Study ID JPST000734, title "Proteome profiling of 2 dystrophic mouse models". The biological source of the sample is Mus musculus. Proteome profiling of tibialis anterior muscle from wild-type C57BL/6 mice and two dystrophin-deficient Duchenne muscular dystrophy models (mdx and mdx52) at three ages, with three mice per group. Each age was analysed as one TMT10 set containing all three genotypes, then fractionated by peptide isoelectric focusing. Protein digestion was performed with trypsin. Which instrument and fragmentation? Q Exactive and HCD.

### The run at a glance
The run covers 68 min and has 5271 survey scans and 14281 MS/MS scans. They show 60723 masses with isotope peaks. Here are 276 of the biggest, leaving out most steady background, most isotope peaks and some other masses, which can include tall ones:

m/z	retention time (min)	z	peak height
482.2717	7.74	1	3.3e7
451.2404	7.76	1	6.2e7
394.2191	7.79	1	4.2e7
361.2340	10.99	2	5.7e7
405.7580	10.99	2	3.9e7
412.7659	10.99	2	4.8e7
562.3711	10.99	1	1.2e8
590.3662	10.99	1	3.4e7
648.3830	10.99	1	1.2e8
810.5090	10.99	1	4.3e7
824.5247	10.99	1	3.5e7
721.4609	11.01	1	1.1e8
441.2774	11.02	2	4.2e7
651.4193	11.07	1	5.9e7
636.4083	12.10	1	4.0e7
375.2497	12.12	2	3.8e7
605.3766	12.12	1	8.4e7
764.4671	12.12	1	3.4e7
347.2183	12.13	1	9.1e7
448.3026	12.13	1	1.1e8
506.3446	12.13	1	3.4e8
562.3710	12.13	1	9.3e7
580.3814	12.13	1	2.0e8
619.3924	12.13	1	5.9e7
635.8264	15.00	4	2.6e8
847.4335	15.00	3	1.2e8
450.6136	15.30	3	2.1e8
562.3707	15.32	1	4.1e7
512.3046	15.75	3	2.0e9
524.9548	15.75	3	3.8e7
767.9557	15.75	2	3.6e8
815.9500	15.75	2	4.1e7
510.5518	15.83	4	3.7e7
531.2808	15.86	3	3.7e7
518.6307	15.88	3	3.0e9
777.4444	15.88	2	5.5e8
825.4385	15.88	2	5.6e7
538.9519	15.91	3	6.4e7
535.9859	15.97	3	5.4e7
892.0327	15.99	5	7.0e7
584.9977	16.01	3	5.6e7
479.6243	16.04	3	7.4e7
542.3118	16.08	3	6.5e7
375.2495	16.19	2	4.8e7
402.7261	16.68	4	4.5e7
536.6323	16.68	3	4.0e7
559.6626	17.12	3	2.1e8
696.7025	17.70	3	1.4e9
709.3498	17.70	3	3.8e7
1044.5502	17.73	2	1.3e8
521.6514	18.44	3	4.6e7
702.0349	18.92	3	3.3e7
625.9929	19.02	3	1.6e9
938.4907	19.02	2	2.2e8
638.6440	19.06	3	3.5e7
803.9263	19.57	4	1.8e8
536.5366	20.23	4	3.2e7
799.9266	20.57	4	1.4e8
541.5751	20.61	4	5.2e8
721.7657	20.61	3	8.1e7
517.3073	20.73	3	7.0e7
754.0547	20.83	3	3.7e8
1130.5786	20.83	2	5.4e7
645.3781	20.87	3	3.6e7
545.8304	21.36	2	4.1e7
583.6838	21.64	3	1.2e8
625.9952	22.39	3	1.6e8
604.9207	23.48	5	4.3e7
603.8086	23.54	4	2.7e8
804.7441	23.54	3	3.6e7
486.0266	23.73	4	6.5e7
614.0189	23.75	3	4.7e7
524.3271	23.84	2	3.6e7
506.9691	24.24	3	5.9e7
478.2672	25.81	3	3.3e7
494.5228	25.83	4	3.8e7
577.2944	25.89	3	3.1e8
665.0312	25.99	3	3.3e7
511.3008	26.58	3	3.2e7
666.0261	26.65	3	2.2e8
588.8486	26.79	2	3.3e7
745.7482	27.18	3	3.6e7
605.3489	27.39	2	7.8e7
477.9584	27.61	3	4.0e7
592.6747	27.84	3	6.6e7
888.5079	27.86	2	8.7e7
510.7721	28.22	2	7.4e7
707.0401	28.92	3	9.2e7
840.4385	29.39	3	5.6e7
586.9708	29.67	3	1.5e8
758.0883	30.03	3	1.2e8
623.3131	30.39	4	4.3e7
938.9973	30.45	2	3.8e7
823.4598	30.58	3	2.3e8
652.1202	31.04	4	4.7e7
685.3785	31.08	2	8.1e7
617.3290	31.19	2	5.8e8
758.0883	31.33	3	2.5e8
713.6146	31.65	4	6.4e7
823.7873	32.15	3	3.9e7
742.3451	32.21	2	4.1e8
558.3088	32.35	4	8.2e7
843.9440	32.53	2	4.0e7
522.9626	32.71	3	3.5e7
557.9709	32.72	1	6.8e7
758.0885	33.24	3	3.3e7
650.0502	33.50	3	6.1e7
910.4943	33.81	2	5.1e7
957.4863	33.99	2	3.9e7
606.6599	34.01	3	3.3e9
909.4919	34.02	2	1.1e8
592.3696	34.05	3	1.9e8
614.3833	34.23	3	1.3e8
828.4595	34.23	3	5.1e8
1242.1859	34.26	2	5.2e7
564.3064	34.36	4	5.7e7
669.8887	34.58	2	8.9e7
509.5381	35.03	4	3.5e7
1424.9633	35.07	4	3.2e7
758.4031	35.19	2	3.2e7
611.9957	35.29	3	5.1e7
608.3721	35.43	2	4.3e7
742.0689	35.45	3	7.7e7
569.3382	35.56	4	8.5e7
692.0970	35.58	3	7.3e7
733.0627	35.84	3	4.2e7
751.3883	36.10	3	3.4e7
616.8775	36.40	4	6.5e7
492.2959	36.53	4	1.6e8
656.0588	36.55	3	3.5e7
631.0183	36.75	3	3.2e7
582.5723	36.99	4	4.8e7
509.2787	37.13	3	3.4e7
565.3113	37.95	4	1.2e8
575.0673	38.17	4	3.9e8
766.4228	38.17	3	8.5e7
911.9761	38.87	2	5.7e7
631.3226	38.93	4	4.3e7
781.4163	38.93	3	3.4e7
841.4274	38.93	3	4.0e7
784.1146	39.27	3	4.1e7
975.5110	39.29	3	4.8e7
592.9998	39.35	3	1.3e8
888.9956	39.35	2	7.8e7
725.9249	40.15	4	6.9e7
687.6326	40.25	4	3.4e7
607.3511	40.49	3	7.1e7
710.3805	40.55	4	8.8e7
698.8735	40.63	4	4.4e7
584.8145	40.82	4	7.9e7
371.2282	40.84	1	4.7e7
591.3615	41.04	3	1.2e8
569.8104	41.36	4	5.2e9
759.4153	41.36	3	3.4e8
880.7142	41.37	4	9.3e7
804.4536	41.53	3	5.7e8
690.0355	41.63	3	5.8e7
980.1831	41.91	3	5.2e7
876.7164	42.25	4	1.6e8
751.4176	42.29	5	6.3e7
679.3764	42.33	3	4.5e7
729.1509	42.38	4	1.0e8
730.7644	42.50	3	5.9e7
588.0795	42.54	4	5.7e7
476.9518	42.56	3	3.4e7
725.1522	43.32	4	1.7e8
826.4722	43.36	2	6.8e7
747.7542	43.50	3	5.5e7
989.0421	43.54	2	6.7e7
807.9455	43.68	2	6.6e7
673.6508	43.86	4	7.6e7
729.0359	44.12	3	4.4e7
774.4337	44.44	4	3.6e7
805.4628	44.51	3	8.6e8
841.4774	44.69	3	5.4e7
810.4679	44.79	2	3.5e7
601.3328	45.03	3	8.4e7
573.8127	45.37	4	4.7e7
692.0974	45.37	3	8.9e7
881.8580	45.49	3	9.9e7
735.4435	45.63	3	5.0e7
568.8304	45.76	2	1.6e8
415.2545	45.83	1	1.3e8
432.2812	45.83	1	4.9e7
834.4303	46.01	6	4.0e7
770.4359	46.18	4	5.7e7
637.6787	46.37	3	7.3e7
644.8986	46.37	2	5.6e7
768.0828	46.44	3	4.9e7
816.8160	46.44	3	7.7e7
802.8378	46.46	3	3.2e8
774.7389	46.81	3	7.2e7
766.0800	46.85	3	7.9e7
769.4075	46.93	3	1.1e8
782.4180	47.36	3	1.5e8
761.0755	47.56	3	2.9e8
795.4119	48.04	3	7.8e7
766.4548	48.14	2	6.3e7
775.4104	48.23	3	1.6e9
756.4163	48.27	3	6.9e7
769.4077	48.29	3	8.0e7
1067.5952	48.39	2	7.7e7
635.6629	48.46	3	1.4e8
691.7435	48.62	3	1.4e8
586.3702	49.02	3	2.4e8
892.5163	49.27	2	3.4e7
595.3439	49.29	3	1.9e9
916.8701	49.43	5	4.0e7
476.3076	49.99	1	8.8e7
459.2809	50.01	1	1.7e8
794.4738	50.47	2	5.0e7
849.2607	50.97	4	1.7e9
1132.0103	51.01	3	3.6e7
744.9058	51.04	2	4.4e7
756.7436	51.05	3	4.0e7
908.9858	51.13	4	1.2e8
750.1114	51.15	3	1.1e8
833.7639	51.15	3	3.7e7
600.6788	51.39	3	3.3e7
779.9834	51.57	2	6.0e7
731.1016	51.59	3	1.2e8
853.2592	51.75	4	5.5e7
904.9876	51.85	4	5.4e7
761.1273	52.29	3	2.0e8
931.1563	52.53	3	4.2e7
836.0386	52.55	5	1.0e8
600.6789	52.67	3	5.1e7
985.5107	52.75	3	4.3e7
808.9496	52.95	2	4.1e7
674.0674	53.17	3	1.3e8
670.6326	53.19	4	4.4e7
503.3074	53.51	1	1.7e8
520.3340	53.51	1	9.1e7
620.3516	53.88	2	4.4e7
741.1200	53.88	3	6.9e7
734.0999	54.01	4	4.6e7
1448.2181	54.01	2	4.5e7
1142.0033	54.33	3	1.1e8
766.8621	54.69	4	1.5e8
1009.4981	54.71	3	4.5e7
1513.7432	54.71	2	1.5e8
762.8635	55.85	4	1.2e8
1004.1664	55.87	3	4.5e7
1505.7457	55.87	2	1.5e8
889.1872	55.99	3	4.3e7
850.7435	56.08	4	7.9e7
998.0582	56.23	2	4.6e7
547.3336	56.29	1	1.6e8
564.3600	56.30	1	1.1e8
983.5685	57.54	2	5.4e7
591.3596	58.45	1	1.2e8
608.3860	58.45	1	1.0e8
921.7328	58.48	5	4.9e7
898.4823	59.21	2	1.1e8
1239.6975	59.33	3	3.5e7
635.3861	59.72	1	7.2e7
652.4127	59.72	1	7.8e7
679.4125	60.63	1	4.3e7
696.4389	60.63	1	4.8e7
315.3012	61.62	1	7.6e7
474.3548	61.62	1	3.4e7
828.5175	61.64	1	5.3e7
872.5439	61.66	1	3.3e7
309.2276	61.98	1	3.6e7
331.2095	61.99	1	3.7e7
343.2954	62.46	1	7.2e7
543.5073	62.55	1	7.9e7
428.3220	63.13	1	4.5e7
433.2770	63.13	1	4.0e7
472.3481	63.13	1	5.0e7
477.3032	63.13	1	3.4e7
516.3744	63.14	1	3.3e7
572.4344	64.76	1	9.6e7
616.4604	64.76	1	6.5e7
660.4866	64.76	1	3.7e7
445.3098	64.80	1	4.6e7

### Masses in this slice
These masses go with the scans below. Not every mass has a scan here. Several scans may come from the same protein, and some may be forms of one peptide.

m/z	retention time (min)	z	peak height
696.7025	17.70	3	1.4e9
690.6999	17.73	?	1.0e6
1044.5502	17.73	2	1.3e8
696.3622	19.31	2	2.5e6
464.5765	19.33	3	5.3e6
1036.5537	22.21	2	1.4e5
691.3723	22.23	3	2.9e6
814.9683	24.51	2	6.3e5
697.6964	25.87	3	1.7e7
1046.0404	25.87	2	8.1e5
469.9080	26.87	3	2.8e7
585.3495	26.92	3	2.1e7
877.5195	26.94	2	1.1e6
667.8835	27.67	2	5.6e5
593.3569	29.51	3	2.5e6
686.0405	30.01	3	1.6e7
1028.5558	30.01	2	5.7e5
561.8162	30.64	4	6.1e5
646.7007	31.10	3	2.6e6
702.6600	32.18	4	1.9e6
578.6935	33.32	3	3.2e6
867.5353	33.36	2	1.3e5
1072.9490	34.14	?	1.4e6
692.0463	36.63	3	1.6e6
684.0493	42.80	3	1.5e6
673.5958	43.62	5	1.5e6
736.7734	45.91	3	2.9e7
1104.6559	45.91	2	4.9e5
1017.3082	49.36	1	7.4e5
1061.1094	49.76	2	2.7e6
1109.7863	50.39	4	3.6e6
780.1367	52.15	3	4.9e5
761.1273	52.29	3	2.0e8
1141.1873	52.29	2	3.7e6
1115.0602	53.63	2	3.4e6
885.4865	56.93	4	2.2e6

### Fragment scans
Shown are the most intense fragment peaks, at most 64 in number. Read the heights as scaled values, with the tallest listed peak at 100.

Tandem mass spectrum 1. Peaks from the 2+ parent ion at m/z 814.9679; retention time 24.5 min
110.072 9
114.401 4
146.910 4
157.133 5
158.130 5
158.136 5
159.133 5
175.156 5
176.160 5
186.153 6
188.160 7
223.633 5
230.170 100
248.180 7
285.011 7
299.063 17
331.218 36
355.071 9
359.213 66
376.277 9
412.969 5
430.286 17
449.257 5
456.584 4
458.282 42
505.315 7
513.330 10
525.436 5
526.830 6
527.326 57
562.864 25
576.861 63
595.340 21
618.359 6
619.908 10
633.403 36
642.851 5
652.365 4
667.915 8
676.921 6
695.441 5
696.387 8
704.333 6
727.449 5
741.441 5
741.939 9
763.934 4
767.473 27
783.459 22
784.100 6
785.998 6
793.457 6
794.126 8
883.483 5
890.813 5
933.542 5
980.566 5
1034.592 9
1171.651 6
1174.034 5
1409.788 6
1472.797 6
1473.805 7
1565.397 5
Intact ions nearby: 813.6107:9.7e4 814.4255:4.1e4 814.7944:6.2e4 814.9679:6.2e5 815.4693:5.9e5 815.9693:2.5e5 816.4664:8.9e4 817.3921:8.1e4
Putative peptide: [TMT6plex]-EVHTK[TMT6plex]VISEE, 99%
Peak assignments: y6+ 933.542 | y7+ 1034.592 | y8+ 1171.651 | b1+ 359.213 | b2+ 458.282 | b3+ 595.340 | b4+ 696.387 | b5++ 527.326 | b6++ 576.861 | b7++ 633.403 | b8++ 676.921 | b9++ 741.441 | b8-H2O++ 667.915 | a1+ 331.218 | a2+ 430.286 | int VHTK[TMT6plex] 695.441 | Imm-H 110.072 | whole tag 230.170 | b9++ isotope 741.939

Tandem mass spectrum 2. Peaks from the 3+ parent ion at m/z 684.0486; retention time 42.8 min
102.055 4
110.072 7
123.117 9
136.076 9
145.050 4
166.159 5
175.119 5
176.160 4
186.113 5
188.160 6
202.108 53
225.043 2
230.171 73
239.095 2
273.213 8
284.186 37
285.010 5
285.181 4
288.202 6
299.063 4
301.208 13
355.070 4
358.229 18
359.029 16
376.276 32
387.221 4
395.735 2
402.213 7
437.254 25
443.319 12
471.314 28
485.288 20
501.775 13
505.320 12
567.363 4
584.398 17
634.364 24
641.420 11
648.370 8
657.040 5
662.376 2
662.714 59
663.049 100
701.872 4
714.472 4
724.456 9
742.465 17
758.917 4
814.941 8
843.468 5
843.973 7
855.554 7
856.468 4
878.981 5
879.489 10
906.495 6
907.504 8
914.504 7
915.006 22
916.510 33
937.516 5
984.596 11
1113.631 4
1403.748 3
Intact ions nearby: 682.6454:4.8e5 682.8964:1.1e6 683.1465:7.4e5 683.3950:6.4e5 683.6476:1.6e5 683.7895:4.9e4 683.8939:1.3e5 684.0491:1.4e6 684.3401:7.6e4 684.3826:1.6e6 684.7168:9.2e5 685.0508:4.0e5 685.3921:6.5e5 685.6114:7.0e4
Putative peptide: not identified

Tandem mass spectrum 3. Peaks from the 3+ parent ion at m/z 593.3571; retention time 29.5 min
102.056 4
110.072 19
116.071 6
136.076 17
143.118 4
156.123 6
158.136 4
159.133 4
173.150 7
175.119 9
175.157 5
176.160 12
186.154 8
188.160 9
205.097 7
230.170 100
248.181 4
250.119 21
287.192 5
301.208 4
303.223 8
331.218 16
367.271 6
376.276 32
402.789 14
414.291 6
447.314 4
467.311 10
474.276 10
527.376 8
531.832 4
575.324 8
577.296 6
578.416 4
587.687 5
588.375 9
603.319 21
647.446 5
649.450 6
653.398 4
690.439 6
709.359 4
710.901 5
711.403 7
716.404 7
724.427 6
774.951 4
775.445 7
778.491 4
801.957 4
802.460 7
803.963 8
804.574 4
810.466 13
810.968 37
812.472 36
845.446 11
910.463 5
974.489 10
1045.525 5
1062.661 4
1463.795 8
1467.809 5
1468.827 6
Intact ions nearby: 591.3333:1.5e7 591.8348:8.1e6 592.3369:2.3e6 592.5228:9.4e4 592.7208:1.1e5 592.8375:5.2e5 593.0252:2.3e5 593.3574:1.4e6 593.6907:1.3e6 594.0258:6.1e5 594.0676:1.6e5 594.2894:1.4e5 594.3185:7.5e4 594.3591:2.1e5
Putative peptide: [TMT6plex]-TE[Methyl]ELEEAK[TMT6plex]K[TMT6plex], 85%
Peak assignments: y1+ 376.276 | y2++ 367.271 | y3+ 804.574 | y3++ 402.789 | y4++ 467.311 | y5+ 1062.661 | y5++ 531.832 | y6++ 588.375 | y8++ 724.427 | b1+ 331.218 | b2+ 474.276 | b3+ 603.319 | b4+ 716.404 | b5+ 845.446 | b6+ 974.489 | b7+ 1045.525 | a1+ 303.223 | a3+ 575.324 | Imm-E 102.056 | whole tag 230.170

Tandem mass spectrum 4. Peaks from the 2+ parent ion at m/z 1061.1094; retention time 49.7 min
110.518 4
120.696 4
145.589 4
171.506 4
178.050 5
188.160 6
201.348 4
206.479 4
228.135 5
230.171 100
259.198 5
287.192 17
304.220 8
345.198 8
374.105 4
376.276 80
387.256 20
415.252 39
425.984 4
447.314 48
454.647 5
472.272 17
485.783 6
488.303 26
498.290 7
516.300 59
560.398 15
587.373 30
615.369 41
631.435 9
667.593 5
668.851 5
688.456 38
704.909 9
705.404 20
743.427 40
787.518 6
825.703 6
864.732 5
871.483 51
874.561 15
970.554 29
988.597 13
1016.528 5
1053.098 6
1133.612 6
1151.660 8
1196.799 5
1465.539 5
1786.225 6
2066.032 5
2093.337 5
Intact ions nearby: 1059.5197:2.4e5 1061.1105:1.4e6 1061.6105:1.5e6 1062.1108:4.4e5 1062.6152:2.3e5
Putative peptide: [TMT6plex]-GQTVQQVYNSVGALAK[TMT6plex], 99%
Peak assignments: y1+ 376.276 | y2+ 447.314 | y3+ 560.398 | y4+ 631.435 | y5+ 688.456 | y6+ 787.518 | y7+ 874.561 | y8+ 988.597 | y9+ 1151.660 | b1+ 287.192 | b2+ 415.252 | b3+ 516.300 | b4+ 615.369 | b5+ 743.427 | b6+ 871.483 | b7+ 970.554 | b8+ 1133.612 | b3-H2O+ 498.290 | a1+ 259.198 | a2+ 387.256 | a3+ 488.303 | a4+ 587.373 | int VQ 228.135 | whole tag 230.171

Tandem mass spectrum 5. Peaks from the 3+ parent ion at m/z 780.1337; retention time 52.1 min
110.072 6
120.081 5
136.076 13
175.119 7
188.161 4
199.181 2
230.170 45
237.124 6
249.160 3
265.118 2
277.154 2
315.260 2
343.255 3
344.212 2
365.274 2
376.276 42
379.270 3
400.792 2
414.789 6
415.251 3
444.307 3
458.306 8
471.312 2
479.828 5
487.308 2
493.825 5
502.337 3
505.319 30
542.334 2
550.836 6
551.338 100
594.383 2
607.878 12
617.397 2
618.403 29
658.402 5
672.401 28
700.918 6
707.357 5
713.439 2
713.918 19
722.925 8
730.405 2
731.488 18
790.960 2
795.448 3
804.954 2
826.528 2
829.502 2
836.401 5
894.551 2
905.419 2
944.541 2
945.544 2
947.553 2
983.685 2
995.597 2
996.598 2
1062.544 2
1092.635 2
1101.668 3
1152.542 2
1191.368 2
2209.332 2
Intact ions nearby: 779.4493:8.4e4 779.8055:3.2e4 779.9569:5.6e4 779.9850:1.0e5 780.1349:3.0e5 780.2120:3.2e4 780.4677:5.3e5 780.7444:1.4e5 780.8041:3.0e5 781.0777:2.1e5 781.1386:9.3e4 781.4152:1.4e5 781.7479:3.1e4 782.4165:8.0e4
Putative peptide: [TMT6plex]-GK[TMT6plex]LASADIETYLLEK[TMT6plex], 99%
Peak assignments: y1+ 376.276 | y2+ 505.319 | y3+ 618.403 | y4+ 731.488 | y5+ 894.551 | y6+ 995.597 | b3++ 379.270 | b4++ 414.789 | b5++ 458.306 | b6++ 493.825 | b7+ 1101.668 | b7++ 551.338 | b8++ 607.878 | b9++ 672.401 | b10++ 722.925 | y2-H2O+ 487.308 | b7-H2O++ 542.334 | b10-H2O++ 713.918 | b11-H2O++ 795.448 | int TY-CO 237.124 | int YL-CO 249.160 | int TY 265.118 | int YL 277.154 | Imm-Y 136.076 | whole tag 230.170 | y6+ isotope 996.598

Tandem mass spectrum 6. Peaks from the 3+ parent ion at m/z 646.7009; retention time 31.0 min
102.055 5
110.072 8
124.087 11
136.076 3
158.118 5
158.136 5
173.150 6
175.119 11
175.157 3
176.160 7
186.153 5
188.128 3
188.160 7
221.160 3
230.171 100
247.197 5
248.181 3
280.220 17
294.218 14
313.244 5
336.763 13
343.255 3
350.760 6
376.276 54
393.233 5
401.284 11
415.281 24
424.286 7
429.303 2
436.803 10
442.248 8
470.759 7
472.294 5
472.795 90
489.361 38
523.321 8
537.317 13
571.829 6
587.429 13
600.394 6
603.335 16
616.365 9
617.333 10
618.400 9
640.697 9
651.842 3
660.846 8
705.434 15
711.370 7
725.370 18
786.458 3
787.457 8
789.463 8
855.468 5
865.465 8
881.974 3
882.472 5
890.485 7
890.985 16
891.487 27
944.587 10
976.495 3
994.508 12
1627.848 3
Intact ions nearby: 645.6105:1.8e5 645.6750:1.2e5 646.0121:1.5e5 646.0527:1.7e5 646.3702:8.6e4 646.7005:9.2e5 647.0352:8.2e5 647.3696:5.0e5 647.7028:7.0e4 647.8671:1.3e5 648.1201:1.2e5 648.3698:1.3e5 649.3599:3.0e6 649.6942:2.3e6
Putative peptide: [TMT6plex]-K[TMT6plex]LEDEC[Carbamidomethyl]SELK[TMT6plex], 99%
Peak assignments: y1+ 376.276 | y2+ 489.361 | y3+ 618.400 | y4+ 705.434 | y5+ 865.465 | y6+ 994.508 | b1+ 587.429 | b1++ 294.218 | b2++ 350.760 | b3++ 415.281 | b4+ 944.587 | b4++ 472.795 | b5++ 537.317 | b6++ 617.333 | b7++ 660.846 | b8++ 725.370 | y3-H2O+ 600.394 | y6-H2O+ 976.495 | b7-H2O++ 651.842 | precursor-H2O+++ 640.697 | Imm-E 102.055 | whole tag 230.171

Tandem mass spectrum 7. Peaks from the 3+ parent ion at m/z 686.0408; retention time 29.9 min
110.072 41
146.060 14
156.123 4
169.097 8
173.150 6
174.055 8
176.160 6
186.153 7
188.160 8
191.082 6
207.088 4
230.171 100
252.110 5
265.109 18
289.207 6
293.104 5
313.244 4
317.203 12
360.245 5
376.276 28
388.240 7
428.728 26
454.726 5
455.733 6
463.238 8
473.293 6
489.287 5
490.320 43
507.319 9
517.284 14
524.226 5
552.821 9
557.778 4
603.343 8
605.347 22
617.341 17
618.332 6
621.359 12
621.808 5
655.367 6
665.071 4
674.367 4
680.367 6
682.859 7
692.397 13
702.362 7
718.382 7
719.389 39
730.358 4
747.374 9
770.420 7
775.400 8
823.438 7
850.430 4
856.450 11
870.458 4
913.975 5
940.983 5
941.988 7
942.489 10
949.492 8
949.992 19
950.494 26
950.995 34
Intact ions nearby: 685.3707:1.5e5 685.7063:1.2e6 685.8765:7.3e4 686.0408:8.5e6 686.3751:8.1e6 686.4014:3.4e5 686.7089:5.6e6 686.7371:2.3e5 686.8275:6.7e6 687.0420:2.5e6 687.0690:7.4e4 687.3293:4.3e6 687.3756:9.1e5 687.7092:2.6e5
Putative peptide: [TMT6plex]-SAETEK[TMT6plex]EMANMK[TMT6plex], 99%
Peak assignments: y1+ 376.276 | y2+ 507.319 | y3+ 621.359 | y4+ 692.397 | y5+ 823.438 | y7++ 655.367 | y9++ 770.420 | y11++ 870.458 | b1+ 317.203 | b2+ 388.240 | b3+ 517.284 | b4+ 618.332 | b5+ 747.374 | b6++ 552.821 | b7++ 617.341 | b8++ 682.859 | b9++ 718.382 | b10++ 775.400 | a1+ 289.207 | a2+ 360.245 | a3+ 489.287 | precursor-NH3+++ 680.367 | whole tag 230.171

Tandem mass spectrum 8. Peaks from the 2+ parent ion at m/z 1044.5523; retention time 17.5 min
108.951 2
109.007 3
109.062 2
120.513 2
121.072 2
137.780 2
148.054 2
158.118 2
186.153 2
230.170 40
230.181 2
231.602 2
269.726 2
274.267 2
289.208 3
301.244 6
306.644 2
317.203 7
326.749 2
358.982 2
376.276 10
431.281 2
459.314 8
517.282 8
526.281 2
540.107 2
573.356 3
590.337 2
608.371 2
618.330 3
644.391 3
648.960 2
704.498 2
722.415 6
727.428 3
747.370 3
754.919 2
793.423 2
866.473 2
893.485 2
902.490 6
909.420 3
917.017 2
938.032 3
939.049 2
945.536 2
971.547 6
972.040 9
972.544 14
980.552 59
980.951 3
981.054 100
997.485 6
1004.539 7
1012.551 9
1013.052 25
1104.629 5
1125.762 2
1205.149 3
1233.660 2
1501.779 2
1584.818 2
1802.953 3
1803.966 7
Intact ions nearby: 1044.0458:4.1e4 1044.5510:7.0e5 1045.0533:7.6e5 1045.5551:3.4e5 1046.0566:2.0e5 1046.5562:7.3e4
Relative to scan 7, the neutral mass is about 31.99 Da heavier. Shared peaks include scan 7's b1+, b3+, b4+, b5+ and y1+.
Putative peptide: [TMT6plex]-SAETEK[TMT6plex]EM[Oxidation]ANM[Oxidation]K[TMT6plex], 90%
Peak assignments: y1+ 376.276 | b1+ 317.203 | b3+ 517.282 | b4+ 618.330 | b5+ 747.370 | b6+ 1104.629 | b7+ 1233.660 | y2-CH4SO+ 459.314 | y3-CH4SO+ 573.356 | y4-CH4SO+ 644.391 | a1+ 289.208 | a4+ 590.337 | precursor-CH4SO++ 1012.551 | whole tag 230.170

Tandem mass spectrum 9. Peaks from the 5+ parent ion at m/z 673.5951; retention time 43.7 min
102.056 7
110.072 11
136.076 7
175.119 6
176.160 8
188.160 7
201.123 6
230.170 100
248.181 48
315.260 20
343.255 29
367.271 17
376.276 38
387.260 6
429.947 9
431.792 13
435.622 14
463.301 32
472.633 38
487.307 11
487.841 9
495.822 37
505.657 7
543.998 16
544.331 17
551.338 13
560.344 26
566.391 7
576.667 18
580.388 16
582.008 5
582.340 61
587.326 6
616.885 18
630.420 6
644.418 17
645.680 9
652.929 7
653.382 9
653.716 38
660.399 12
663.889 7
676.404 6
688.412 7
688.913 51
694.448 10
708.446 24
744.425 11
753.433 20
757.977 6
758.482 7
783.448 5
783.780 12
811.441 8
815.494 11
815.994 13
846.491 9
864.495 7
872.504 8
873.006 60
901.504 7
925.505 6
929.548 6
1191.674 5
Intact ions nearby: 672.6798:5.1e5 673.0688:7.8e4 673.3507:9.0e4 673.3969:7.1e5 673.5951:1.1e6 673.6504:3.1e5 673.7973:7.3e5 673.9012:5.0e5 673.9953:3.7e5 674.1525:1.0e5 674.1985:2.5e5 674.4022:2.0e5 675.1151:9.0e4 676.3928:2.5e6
Putative peptide: [TMT6plex]-INVK[TMT6plex]LEQQTDDLEGSLEQEK[TMT6plex]K[TMT6plex] isolated at M+3, 85%
Peak assignments: y1+ 376.276 | y2++ 367.271 | y3++ 431.792 | y4++ 495.822 | y5++ 560.344 | y6++ 616.885 | y7++ 660.399 | y8++ 688.913 | y9++ 753.433 | b1+ 343.255 | y4-NH3++ 487.307 | y5-H2O++ 551.338 | y9-H2O++ 744.425 | a1+ 315.260 | Imm-E 102.056 | whole tag 230.170

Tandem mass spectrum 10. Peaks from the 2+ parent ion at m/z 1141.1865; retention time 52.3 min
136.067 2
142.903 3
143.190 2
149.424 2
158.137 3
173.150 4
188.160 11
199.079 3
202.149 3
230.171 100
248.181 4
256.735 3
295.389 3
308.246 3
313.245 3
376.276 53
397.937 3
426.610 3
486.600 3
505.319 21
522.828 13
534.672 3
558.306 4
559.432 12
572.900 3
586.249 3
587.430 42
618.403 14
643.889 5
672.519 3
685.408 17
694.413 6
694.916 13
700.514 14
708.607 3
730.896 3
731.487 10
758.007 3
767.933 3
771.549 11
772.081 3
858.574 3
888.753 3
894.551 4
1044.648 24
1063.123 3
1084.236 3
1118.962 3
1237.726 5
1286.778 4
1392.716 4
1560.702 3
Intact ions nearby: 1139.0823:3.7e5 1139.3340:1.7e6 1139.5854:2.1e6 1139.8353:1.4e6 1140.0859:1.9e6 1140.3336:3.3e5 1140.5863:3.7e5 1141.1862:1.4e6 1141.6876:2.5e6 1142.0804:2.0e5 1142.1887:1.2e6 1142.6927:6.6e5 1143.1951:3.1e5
Relative to scan 5, the neutral mass is about 57.02 Da lighter. The peaks in common include that scan's y1+, y2+, y3+, y4+ and y5+. Moved by the same mass, divided by the ion's charge: scan 5's b7+ to 1044.648 (b6+ here), b9++ to 643.889 (b8++ here), b10++ to 694.413 (b9++ here).
Putative peptide: [TMT6plex]-K[TMT6plex]LASADIETYLLEK[TMT6plex], 99%
Peak assignments: y1+ 376.276 | y2+ 505.319 | y3+ 618.403 | y4+ 731.487 | y5+ 894.551 | y8+ 1237.726 | b1+ 587.430 | b2+ 700.514 | b3+ 771.549 | b6+ 1044.648 | b8+ 1286.778 | b8++ 643.889 | b9++ 694.413 | b9-H2O++ 685.408 | a1+ 559.432 | a2+ 672.519 | whole tag 230.171

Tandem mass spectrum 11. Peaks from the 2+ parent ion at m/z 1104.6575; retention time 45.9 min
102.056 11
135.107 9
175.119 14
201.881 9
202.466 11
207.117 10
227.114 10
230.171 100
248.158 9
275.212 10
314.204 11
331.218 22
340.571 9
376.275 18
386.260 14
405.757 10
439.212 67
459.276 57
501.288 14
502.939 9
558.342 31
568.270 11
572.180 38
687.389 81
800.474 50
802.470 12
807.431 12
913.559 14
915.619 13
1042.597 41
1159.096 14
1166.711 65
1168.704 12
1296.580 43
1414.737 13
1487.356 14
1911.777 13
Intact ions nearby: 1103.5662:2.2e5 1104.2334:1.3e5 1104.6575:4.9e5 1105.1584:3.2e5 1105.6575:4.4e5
Putative peptide: [TMT6plex]-TQVELLEPPTPELK[TMT6plex]R, 99%
Peak assignments: y1+ 175.119 | y8+ 1166.711 | b1+ 331.218 | b2+ 459.276 | b3+ 558.342 | b4+ 687.389 | b5+ 800.474 | b6+ 913.559 | b7+ 1042.597 | Imm-E 102.056 | whole tag 230.171

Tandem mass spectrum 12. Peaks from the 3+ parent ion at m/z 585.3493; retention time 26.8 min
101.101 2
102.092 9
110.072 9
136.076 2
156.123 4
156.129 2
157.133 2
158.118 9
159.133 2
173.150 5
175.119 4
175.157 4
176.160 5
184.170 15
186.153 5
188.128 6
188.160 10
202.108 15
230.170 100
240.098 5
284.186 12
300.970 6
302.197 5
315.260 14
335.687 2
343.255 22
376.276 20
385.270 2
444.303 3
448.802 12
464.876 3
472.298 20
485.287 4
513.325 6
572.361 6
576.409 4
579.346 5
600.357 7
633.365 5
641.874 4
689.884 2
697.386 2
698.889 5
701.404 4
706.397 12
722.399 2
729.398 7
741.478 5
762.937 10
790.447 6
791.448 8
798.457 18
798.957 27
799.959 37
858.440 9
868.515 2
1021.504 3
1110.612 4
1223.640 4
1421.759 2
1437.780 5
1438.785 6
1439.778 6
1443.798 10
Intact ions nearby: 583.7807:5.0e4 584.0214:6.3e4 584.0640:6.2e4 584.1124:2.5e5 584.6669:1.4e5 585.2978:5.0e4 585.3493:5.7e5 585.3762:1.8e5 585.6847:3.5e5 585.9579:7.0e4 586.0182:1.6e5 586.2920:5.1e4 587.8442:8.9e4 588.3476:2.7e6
Putative peptide: [TMT6plex]-LEQEEYK[TMT6plex]K[TMT6plex], 99%
Peak assignments: y1+ 376.276 | y3++ 448.802 | y4++ 513.325 | y6++ 641.874 | y7++ 706.397 | b1+ 343.255 | b2+ 472.298 | b3+ 600.357 | b4+ 729.398 | b5+ 858.440 | b6+ 1021.504 | b7++ 689.884 | y6-NH3++ 633.365 | y7-H2O++ 697.386 | a1+ 315.260 | a2+ 444.303 | a3+ 572.361 | a4+ 701.404 | precursor-H2O+++ 579.346 | Imm-Y 136.076 | whole tag 230.170

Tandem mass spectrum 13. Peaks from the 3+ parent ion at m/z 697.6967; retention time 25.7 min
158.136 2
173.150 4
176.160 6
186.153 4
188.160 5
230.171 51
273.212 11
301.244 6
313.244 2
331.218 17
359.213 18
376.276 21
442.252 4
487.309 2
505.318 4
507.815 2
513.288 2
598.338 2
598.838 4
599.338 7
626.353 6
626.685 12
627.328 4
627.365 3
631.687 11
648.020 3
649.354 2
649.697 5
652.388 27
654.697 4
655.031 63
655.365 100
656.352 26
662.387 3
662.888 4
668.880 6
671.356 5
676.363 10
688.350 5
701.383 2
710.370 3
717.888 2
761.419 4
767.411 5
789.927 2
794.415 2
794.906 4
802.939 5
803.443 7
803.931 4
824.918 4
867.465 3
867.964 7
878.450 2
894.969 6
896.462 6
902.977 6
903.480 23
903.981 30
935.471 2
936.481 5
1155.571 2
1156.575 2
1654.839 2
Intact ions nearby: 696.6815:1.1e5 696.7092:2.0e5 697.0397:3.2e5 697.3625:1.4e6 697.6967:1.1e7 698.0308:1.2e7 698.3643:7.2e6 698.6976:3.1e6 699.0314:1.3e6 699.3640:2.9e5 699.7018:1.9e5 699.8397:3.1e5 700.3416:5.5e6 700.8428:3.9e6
Putative peptide: [TMT6plex]-EM[Oxidation]ANM[Oxidation]K[TMT6plex]EDFEK[TMT6plex], 99%
Peak assignments: y1+ 376.276 | y2+ 505.318 | y3+ 652.388 | y4+ 767.411 | y5+ 896.462 | y6++ 627.365 | b1+ 359.213 | y2-H2O+ 487.309 | y5-H2O+ 878.450 | b2-CH4SO+ 442.252 | b3-CH4SO+ 513.288 | b4-CH4SO+ 627.328 | a1+ 331.218 | precursor-CH4SO+++ 676.363 | whole tag 230.171

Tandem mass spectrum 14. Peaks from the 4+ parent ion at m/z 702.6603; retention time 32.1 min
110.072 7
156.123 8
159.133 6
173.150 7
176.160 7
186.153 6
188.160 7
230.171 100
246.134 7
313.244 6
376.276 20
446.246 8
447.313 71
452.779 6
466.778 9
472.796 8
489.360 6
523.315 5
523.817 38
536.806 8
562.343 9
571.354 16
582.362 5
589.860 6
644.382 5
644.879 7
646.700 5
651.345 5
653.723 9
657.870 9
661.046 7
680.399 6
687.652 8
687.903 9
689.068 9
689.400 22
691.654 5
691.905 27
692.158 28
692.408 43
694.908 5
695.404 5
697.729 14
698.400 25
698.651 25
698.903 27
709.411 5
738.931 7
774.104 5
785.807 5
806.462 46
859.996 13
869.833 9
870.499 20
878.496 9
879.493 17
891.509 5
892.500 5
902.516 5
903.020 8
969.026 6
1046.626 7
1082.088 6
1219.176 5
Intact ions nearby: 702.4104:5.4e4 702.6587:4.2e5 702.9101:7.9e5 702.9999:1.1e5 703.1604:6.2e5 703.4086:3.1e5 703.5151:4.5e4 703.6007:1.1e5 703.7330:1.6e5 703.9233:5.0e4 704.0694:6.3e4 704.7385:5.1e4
Putative peptide: [TMT6plex]-SEK[TMT6plex]ER[Deamidated]IEAQNK[TMT6plex]PFDAK[TMT6plex], 40%; [TMT6plex]-SEK[TMT6plex]ERIEAQNK[TMT6plex]PFDAK[TMT6plex] isolated at M+1, 25%; [TMT6plex]-SEK[TMT6plex]ERIEAQN[Deamidated]K[TMT6plex]PFDAK[TMT6plex], 15%
Peak assignments (first sequence): y1+ 376.276 | y2+ 447.313 | y3+ 562.343 | y4+ 709.411 | y5+ 806.462 | y6++ 582.362 | y9++ 738.931 | y11++ 859.996 | b2+ 446.246 | b4++ 466.778 | y8-NH3++ 694.908 | b5-NH3++ 536.806 | b7-NH3++ 657.870 | precursor-NH3++++ 698.400 | whole tag 230.171 | y8-NH3++ isotope 695.404 | precursor-NH3++++ isotope 698.651 | precursor-NH3++++ 2nd isotope 698.903

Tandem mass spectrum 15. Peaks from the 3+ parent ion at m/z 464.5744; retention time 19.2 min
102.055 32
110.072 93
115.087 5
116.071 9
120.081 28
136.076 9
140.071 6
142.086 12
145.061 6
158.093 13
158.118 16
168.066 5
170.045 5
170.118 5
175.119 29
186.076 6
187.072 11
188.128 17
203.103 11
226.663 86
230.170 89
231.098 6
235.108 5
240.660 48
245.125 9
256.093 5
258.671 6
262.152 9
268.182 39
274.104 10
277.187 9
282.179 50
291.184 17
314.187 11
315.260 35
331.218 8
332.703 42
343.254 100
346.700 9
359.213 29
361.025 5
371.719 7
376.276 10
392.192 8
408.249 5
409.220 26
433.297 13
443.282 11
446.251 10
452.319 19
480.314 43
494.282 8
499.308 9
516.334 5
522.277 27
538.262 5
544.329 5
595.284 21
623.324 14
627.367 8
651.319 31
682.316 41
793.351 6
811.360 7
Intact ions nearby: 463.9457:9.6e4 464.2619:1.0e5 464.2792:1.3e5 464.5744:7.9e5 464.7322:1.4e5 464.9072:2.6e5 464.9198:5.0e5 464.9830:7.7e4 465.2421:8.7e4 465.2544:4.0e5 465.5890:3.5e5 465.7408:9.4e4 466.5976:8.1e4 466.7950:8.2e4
Putative peptide: [TMT6plex]-LHTESGEFSR, 99%
Peak assignments: y1+ 175.119 | y2+ 262.152 | y3+ 409.220 | y4+ 538.262 | y5+ 595.284 | y6+ 682.316 | y7+ 811.360 | b1+ 343.254 | b2+ 480.314 | b2++ 240.660 | b3++ 291.184 | y1-NH3+ 158.093 | y2-NH3+ 245.125 | y3-NH3+ 392.192 | y7-H2O+ 793.351 | b3-H2O++ 282.179 | b4-H2O++ 346.700 | a1+ 315.260 | a2+ 452.319 | int SG 145.061 | int GE 187.072 | int TE-CO 203.103 | int TE 231.098 | int FS 235.108 | int ESG-H2O 256.093 | int ESG 274.104 | Imm-E 102.055 | Imm-H 110.072 | Imm-F 120.081 | whole tag 230.170

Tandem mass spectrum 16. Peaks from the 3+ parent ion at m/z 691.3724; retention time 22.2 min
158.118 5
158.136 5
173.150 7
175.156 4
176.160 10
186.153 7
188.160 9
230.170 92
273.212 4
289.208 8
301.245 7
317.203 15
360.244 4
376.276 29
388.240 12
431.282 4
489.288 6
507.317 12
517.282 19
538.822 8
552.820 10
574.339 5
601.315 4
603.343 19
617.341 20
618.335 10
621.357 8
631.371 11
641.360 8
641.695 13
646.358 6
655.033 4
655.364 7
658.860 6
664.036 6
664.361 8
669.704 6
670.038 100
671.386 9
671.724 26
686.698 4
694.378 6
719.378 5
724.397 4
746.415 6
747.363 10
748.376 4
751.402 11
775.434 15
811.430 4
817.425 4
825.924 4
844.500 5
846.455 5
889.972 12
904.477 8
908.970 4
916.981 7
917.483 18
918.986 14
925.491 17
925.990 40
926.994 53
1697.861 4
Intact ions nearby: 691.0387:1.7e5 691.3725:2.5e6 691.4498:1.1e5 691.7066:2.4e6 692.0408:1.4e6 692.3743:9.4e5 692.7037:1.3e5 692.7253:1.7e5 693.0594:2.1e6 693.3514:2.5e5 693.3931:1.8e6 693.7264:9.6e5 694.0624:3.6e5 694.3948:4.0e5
Relative to scan 8, this peptide measures about 15.99 Da lighter. Recurring here: that scan's b1+, b3+, b4+ and y1+.
Putative peptide: [TMT6plex]-SAETEK[TMT6plex]EM[Oxidation]ANMK[TMT6plex], 99%
Peak assignments: y1+ 376.276 | y2+ 507.317 | y3+ 621.357 | b1+ 317.203 | b2+ 388.240 | b3+ 517.282 | b4+ 618.335 | b6++ 552.820 | b7++ 617.341 | y5-CH4SO+ 775.434 | y6-CH4SO+ 904.477 | y8-NH3++ 719.378 | a1+ 289.208 | a2+ 360.244 | a3+ 489.288 | precursor-CH4SO+++ 670.038 | whole tag 230.170

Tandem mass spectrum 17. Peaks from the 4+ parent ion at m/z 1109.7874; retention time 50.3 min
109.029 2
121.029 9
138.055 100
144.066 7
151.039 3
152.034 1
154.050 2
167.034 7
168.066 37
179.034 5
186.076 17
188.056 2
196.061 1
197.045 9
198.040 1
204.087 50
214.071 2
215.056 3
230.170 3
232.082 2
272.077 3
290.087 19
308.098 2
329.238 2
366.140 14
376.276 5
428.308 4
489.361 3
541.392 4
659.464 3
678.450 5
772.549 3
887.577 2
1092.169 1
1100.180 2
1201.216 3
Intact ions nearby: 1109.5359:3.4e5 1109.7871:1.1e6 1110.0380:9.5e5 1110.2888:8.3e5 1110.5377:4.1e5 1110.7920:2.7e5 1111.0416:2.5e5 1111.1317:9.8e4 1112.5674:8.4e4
Putative peptide: unassigned

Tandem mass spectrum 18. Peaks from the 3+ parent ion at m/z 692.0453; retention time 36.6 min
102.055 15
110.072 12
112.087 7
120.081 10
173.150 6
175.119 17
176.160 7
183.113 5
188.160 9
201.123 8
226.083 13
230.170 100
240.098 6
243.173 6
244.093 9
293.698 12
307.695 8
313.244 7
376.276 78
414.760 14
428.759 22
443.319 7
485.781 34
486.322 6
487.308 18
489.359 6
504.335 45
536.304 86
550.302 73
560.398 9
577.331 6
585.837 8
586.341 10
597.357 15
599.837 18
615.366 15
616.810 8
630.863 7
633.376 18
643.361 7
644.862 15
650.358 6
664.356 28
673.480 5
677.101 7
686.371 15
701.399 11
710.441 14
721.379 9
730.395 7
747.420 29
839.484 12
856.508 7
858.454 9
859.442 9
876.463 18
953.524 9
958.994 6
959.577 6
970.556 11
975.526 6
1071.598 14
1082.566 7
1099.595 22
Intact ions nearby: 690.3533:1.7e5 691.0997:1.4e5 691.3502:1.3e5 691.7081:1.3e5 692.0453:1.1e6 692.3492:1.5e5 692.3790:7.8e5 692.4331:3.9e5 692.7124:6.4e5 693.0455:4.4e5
Putative peptide: [TMT6plex]-VRELENEVENEQK[TMT6plex], 99%
Peak assignments: y1+ 376.276 | y2+ 504.335 | y3+ 633.376 | y4+ 747.420 | y5+ 876.463 | y6+ 975.526 | b2++ 243.173 | b3++ 307.695 | b5+ 856.508 | b5++ 428.759 | b6+ 970.556 | b6++ 485.781 | b7+ 1099.595 | b7++ 550.302 | b8++ 599.837 | b9++ 664.356 | b10++ 721.379 | y2-H2O+ 486.322 | y2-NH3+ 487.308 | y3-H2O+ 615.366 | y4-NH3+ 730.395 | y5-H2O+ 858.454 | y5-NH3+ 859.442 | b3-NH3+ 597.357 | b4-NH3+ 710.441 | b5-NH3+ 839.484 | b6-NH3+ 953.524 | b7-NH3+ 1082.566 | a7+ 1071.598 | precursor-NH3+++ 686.371 | int EN-H2O 226.083 | int EN 244.093 | Imm-E 102.055 | Imm-R-NH3 112.087 | whole tag 230.170

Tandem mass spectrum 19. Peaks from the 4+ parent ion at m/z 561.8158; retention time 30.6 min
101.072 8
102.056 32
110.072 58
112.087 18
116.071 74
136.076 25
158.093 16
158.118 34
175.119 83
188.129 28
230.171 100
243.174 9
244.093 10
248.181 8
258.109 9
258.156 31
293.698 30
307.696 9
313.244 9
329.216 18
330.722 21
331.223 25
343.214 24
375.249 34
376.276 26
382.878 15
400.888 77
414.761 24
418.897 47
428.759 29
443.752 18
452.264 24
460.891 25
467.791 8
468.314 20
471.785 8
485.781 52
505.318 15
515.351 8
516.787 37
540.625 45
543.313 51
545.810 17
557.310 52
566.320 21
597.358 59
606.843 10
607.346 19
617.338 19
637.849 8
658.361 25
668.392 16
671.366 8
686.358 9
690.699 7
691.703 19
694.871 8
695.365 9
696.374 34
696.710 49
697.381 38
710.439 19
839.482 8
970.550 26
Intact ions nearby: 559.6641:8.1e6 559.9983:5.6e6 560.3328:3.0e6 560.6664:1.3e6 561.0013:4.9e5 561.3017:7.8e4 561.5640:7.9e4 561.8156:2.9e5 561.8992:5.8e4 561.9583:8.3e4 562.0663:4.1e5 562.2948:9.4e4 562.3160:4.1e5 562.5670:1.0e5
Relative to scan 18, this peptide measures about 170.12 Da heavier. The peaks in common include scan 18's b2++, b3++, b5++, b6+ and b6++.
Putative peptide: [TMT6plex]-VRELENE[Methyl]VENEQK[TMT6plex]R, 90%
Peak assignments: y1+ 175.119 | y3++ 330.722 | y5++ 452.264 | y6++ 516.787 | y7++ 566.320 | y8++ 637.849 | y9++ 694.871 | b2++ 243.174 | b3++ 307.696 | b5++ 428.759 | b6+ 970.550 | b6++ 485.781 | b7++ 557.310 | b8++ 606.843 | b9++ 671.366 | y1-NH3+ 158.093 | y2-NH3+ 515.351 | y5-NH3++ 443.752 | y9-NH3++ 686.358 | b2-NH3+ 468.314 | b3-NH3+ 597.358 | b4-NH3+ 710.439 | b5-NH3+ 839.482 | Imm-Q 101.072 | Imm-E 102.056 | Imm-R-NH3 112.087 | whole tag 230.171

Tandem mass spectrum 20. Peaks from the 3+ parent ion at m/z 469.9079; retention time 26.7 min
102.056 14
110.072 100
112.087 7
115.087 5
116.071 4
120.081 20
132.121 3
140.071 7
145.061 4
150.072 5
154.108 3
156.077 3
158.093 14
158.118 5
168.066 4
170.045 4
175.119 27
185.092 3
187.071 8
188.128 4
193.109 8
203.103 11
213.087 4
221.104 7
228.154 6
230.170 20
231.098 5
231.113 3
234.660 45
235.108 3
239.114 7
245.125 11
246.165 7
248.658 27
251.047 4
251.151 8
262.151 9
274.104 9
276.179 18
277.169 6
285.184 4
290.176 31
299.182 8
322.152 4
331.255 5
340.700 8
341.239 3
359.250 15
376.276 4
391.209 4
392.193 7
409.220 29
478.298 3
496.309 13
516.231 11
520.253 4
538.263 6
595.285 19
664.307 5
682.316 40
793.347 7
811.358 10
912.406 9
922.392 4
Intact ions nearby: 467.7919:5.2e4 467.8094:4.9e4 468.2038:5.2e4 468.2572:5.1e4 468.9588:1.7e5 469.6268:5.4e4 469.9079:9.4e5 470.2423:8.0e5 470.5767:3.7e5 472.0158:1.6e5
Putative peptide: none found

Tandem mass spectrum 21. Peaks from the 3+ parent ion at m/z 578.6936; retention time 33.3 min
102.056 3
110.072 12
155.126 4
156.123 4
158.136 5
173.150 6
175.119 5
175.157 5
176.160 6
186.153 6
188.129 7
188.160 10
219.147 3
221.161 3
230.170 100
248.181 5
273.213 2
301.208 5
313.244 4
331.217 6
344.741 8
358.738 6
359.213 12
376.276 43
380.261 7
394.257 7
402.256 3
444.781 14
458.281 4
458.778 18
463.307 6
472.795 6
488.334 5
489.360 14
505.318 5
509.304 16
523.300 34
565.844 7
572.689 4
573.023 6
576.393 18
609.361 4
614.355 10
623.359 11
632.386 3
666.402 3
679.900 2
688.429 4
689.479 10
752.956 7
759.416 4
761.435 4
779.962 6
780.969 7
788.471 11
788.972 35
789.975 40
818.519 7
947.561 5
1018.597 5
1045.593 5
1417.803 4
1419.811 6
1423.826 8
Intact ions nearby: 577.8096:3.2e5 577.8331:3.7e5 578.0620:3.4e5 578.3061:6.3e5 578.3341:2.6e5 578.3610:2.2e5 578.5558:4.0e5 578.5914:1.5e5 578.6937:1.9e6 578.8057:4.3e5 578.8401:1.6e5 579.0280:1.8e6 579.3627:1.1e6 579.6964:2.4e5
Putative peptide: [TMT6plex]-EK[TMT6plex]AEELSLK[TMT6plex], 99%
Peak assignments: y1+ 376.276 | y2+ 489.360 | y3+ 576.393 | y4+ 689.479 | y5+ 818.519 | y6+ 947.561 | y7+ 1018.597 | y8++ 688.429 | b1+ 359.213 | b2++ 358.738 | b3++ 394.257 | b4++ 458.778 | b5+ 1045.593 | b5++ 523.300 | b7++ 623.359 | b8++ 679.900 | b7-H2O++ 614.355 | a1+ 331.217 | precursor-H2O+++ 572.689 | Imm-E 102.056 | whole tag 230.170 | precursor-H2O+++ isotope 573.023

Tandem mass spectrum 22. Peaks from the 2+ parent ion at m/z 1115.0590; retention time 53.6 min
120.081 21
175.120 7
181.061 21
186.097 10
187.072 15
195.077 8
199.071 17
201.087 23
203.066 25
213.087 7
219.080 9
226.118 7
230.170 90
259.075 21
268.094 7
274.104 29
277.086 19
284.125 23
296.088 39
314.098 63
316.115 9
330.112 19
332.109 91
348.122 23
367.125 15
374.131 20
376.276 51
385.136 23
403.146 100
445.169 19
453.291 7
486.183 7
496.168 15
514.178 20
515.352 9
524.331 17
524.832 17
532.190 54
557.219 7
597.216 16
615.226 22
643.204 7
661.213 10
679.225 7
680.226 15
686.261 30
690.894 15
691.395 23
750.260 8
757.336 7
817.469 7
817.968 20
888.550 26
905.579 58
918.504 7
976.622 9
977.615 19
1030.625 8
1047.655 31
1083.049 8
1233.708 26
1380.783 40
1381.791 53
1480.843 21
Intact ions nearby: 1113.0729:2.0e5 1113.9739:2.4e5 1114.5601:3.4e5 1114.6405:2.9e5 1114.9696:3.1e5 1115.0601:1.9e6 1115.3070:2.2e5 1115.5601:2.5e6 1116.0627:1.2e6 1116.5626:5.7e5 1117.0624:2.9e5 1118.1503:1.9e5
Putative peptide: [Acetyl]-SSDAEM[Oxidation]AVFGEAAPYLRK[TMT6plex], 99%
Peak assignments: y1+ 376.276 | y5+ 905.579 | y6+ 976.622 | y7+ 1047.655 | y9+ 1233.708 | y10+ 1380.783 | y10++ 690.894 | b3+ 332.109 | b4+ 403.146 | b5+ 532.190 | b6+ 679.225 | b7+ 750.260 | y2-NH3+ 515.352 | y5-NH3+ 888.550 | y7-NH3+ 1030.625 | b2-H2O+ 199.071 | b3-H2O+ 314.098 | b4-H2O+ 385.136 | b5-H2O+ 514.178 | b6-CH4SO+ 615.226 | b6-H2O+ 661.213 | b7-CH4SO+ 686.261 | int DA 187.072 | int AE 201.087 | int SD 203.066 | int M[Oxidation]A 219.080 | int EM[Oxidation]-H2O 259.075 | int SDA 274.104 | int EM[Oxidation] 277.086 | int DAE 316.115 | int AEM[Oxidation]-H2O 330.112 | int AEM[Oxidation] 348.122 | Imm-F 120.081 | whole tag 230.170 | y10++ isotope 691.395 | y10+ isotope 1381.791

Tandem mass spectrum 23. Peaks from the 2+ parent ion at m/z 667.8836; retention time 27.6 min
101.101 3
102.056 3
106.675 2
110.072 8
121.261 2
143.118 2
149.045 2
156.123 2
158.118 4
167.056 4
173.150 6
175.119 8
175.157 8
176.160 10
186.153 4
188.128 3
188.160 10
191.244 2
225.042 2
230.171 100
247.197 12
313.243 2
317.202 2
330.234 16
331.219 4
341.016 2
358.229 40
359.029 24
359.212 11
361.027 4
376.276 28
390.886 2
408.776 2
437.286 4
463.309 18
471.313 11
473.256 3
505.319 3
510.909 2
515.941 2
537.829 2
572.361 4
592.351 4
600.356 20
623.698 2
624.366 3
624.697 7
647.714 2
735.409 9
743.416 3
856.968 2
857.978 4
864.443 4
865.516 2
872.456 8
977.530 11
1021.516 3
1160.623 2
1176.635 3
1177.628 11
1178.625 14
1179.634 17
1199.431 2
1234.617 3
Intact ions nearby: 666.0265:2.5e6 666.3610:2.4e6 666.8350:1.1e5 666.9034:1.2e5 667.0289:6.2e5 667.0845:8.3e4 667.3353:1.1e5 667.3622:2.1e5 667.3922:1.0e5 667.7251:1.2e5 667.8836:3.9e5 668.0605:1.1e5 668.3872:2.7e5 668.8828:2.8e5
Putative peptide: [TMT6plex]-QLEE[Methyl]ESK[TMT6plex], 90%
Peak assignments: y1+ 376.276 | y2+ 463.309 | y3+ 592.351 | y4+ 735.409 | y6+ 977.530 | b1+ 358.229 | b2+ 471.313 | b3+ 600.356 | b4+ 743.416 | b5+ 872.456 | a1+ 330.234 | a3+ 572.361 | Imm-E 102.056 | whole tag 230.171

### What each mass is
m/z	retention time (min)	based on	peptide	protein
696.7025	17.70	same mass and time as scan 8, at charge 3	[TMT6plex]-SAETEK[TMT6plex]EM[Oxidation]ANM[Oxidation]K[TMT6plex]	Myh4 (or a close relative)
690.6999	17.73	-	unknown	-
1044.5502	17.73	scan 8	[TMT6plex]-SAETEK[TMT6plex]EM[Oxidation]ANM[Oxidation]K[TMT6plex]	Myh4 (or a close relative)
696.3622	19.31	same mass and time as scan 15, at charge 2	[TMT6plex]-LHTESGEFSR	Myh4
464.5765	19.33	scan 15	[TMT6plex]-LHTESGEFSR	Myh4
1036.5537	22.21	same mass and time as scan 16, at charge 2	[TMT6plex]-SAETEK[TMT6plex]EM[Oxidation]ANMK[TMT6plex]	Myh4 (or a close relative)
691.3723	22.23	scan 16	[TMT6plex]-SAETEK[TMT6plex]EM[Oxidation]ANMK[TMT6plex]	Myh4 (or a close relative)
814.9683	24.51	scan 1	[TMT6plex]-EVHTK[TMT6plex]VISEE	Myh4
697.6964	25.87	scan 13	[TMT6plex]-EM[Oxidation]ANM[Oxidation]K[TMT6plex]EDFEK[TMT6plex]	Myh4
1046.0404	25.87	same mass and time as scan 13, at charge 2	[TMT6plex]-EM[Oxidation]ANM[Oxidation]K[TMT6plex]EDFEK[TMT6plex]	Myh4
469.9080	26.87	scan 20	unknown	-
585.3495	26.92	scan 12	[TMT6plex]-LEQEEYK[TMT6plex]K[TMT6plex]	Myh4 (or a close relative)
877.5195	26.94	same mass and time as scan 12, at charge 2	[TMT6plex]-LEQEEYK[TMT6plex]K[TMT6plex]	Myh4 (or a close relative)
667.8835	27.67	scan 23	[TMT6plex]-QLEE[Methyl]ESK[TMT6plex]	Myh4 (or a close relative)
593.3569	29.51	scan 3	[TMT6plex]-TE[Methyl]ELEEAK[TMT6plex]K[TMT6plex]	Myh4 (or a close relative)
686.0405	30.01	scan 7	[TMT6plex]-SAETEK[TMT6plex]EMANMK[TMT6plex]	Myh4 (or a close relative)
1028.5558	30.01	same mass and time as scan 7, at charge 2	[TMT6plex]-SAETEK[TMT6plex]EMANMK[TMT6plex]	Myh4 (or a close relative)
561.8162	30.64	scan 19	[TMT6plex]-VRELENE[Methyl]VENEQK[TMT6plex]R	Myh4
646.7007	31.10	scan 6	[TMT6plex]-K[TMT6plex]LEDEC[Carbamidomethyl]SELK[TMT6plex]	Myh4 (or a close relative)
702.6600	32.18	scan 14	[TMT6plex]-SEK[TMT6plex]ER[Deamidated]IEAQNK[TMT6plex]PFDAK[TMT6plex] (modification uncertain)	Myh4 (or a close relative)
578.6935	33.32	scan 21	[TMT6plex]-EK[TMT6plex]AEELSLK[TMT6plex]	Myom1
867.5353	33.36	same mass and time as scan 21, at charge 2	[TMT6plex]-EK[TMT6plex]AEELSLK[TMT6plex]	Myom1
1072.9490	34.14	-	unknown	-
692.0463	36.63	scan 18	[TMT6plex]-VRELENEVENEQK[TMT6plex]	Myh4
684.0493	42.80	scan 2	unknown	-
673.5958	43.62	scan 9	[TMT6plex]-INVK[TMT6plex]LEQQTDDLEGSLEQEK[TMT6plex]K[TMT6plex] isolated at M+3	a variant or close relative of Myh4
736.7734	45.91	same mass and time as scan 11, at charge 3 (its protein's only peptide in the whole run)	[TMT6plex]-TQVELLEPPTPELK[TMT6plex]R	Gys1 (rests on one peptide)
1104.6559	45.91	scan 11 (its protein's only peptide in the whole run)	[TMT6plex]-TQVELLEPPTPELK[TMT6plex]R	Gys1 (rests on one peptide)
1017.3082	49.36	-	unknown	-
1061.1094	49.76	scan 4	[TMT6plex]-GQTVQQVYNSVGALAK[TMT6plex]	Myh4 (or a close relative)
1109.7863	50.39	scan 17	unknown	-
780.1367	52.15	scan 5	[TMT6plex]-GK[TMT6plex]LASADIETYLLEK[TMT6plex]	Myh4 (or a close relative)
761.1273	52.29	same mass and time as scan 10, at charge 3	[TMT6plex]-K[TMT6plex]LASADIETYLLEK[TMT6plex]	Myh4 (or a close relative)
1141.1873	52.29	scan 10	[TMT6plex]-K[TMT6plex]LASADIETYLLEK[TMT6plex]	Myh4 (or a close relative)
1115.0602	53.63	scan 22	[Acetyl]-SSDAEM[Oxidation]AVFGEAAPYLRK[TMT6plex]	Myh4 (or a close relative)
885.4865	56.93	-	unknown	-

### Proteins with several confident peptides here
- Scans 1, 3, 4, 5, 6, 7, 8, 9, 10, 12, 13, 14, 15, 16, 18, 19, 22 and 23: 16 peptides of Myosin-4 (Myh4, Q5SX39) or of its close relatives.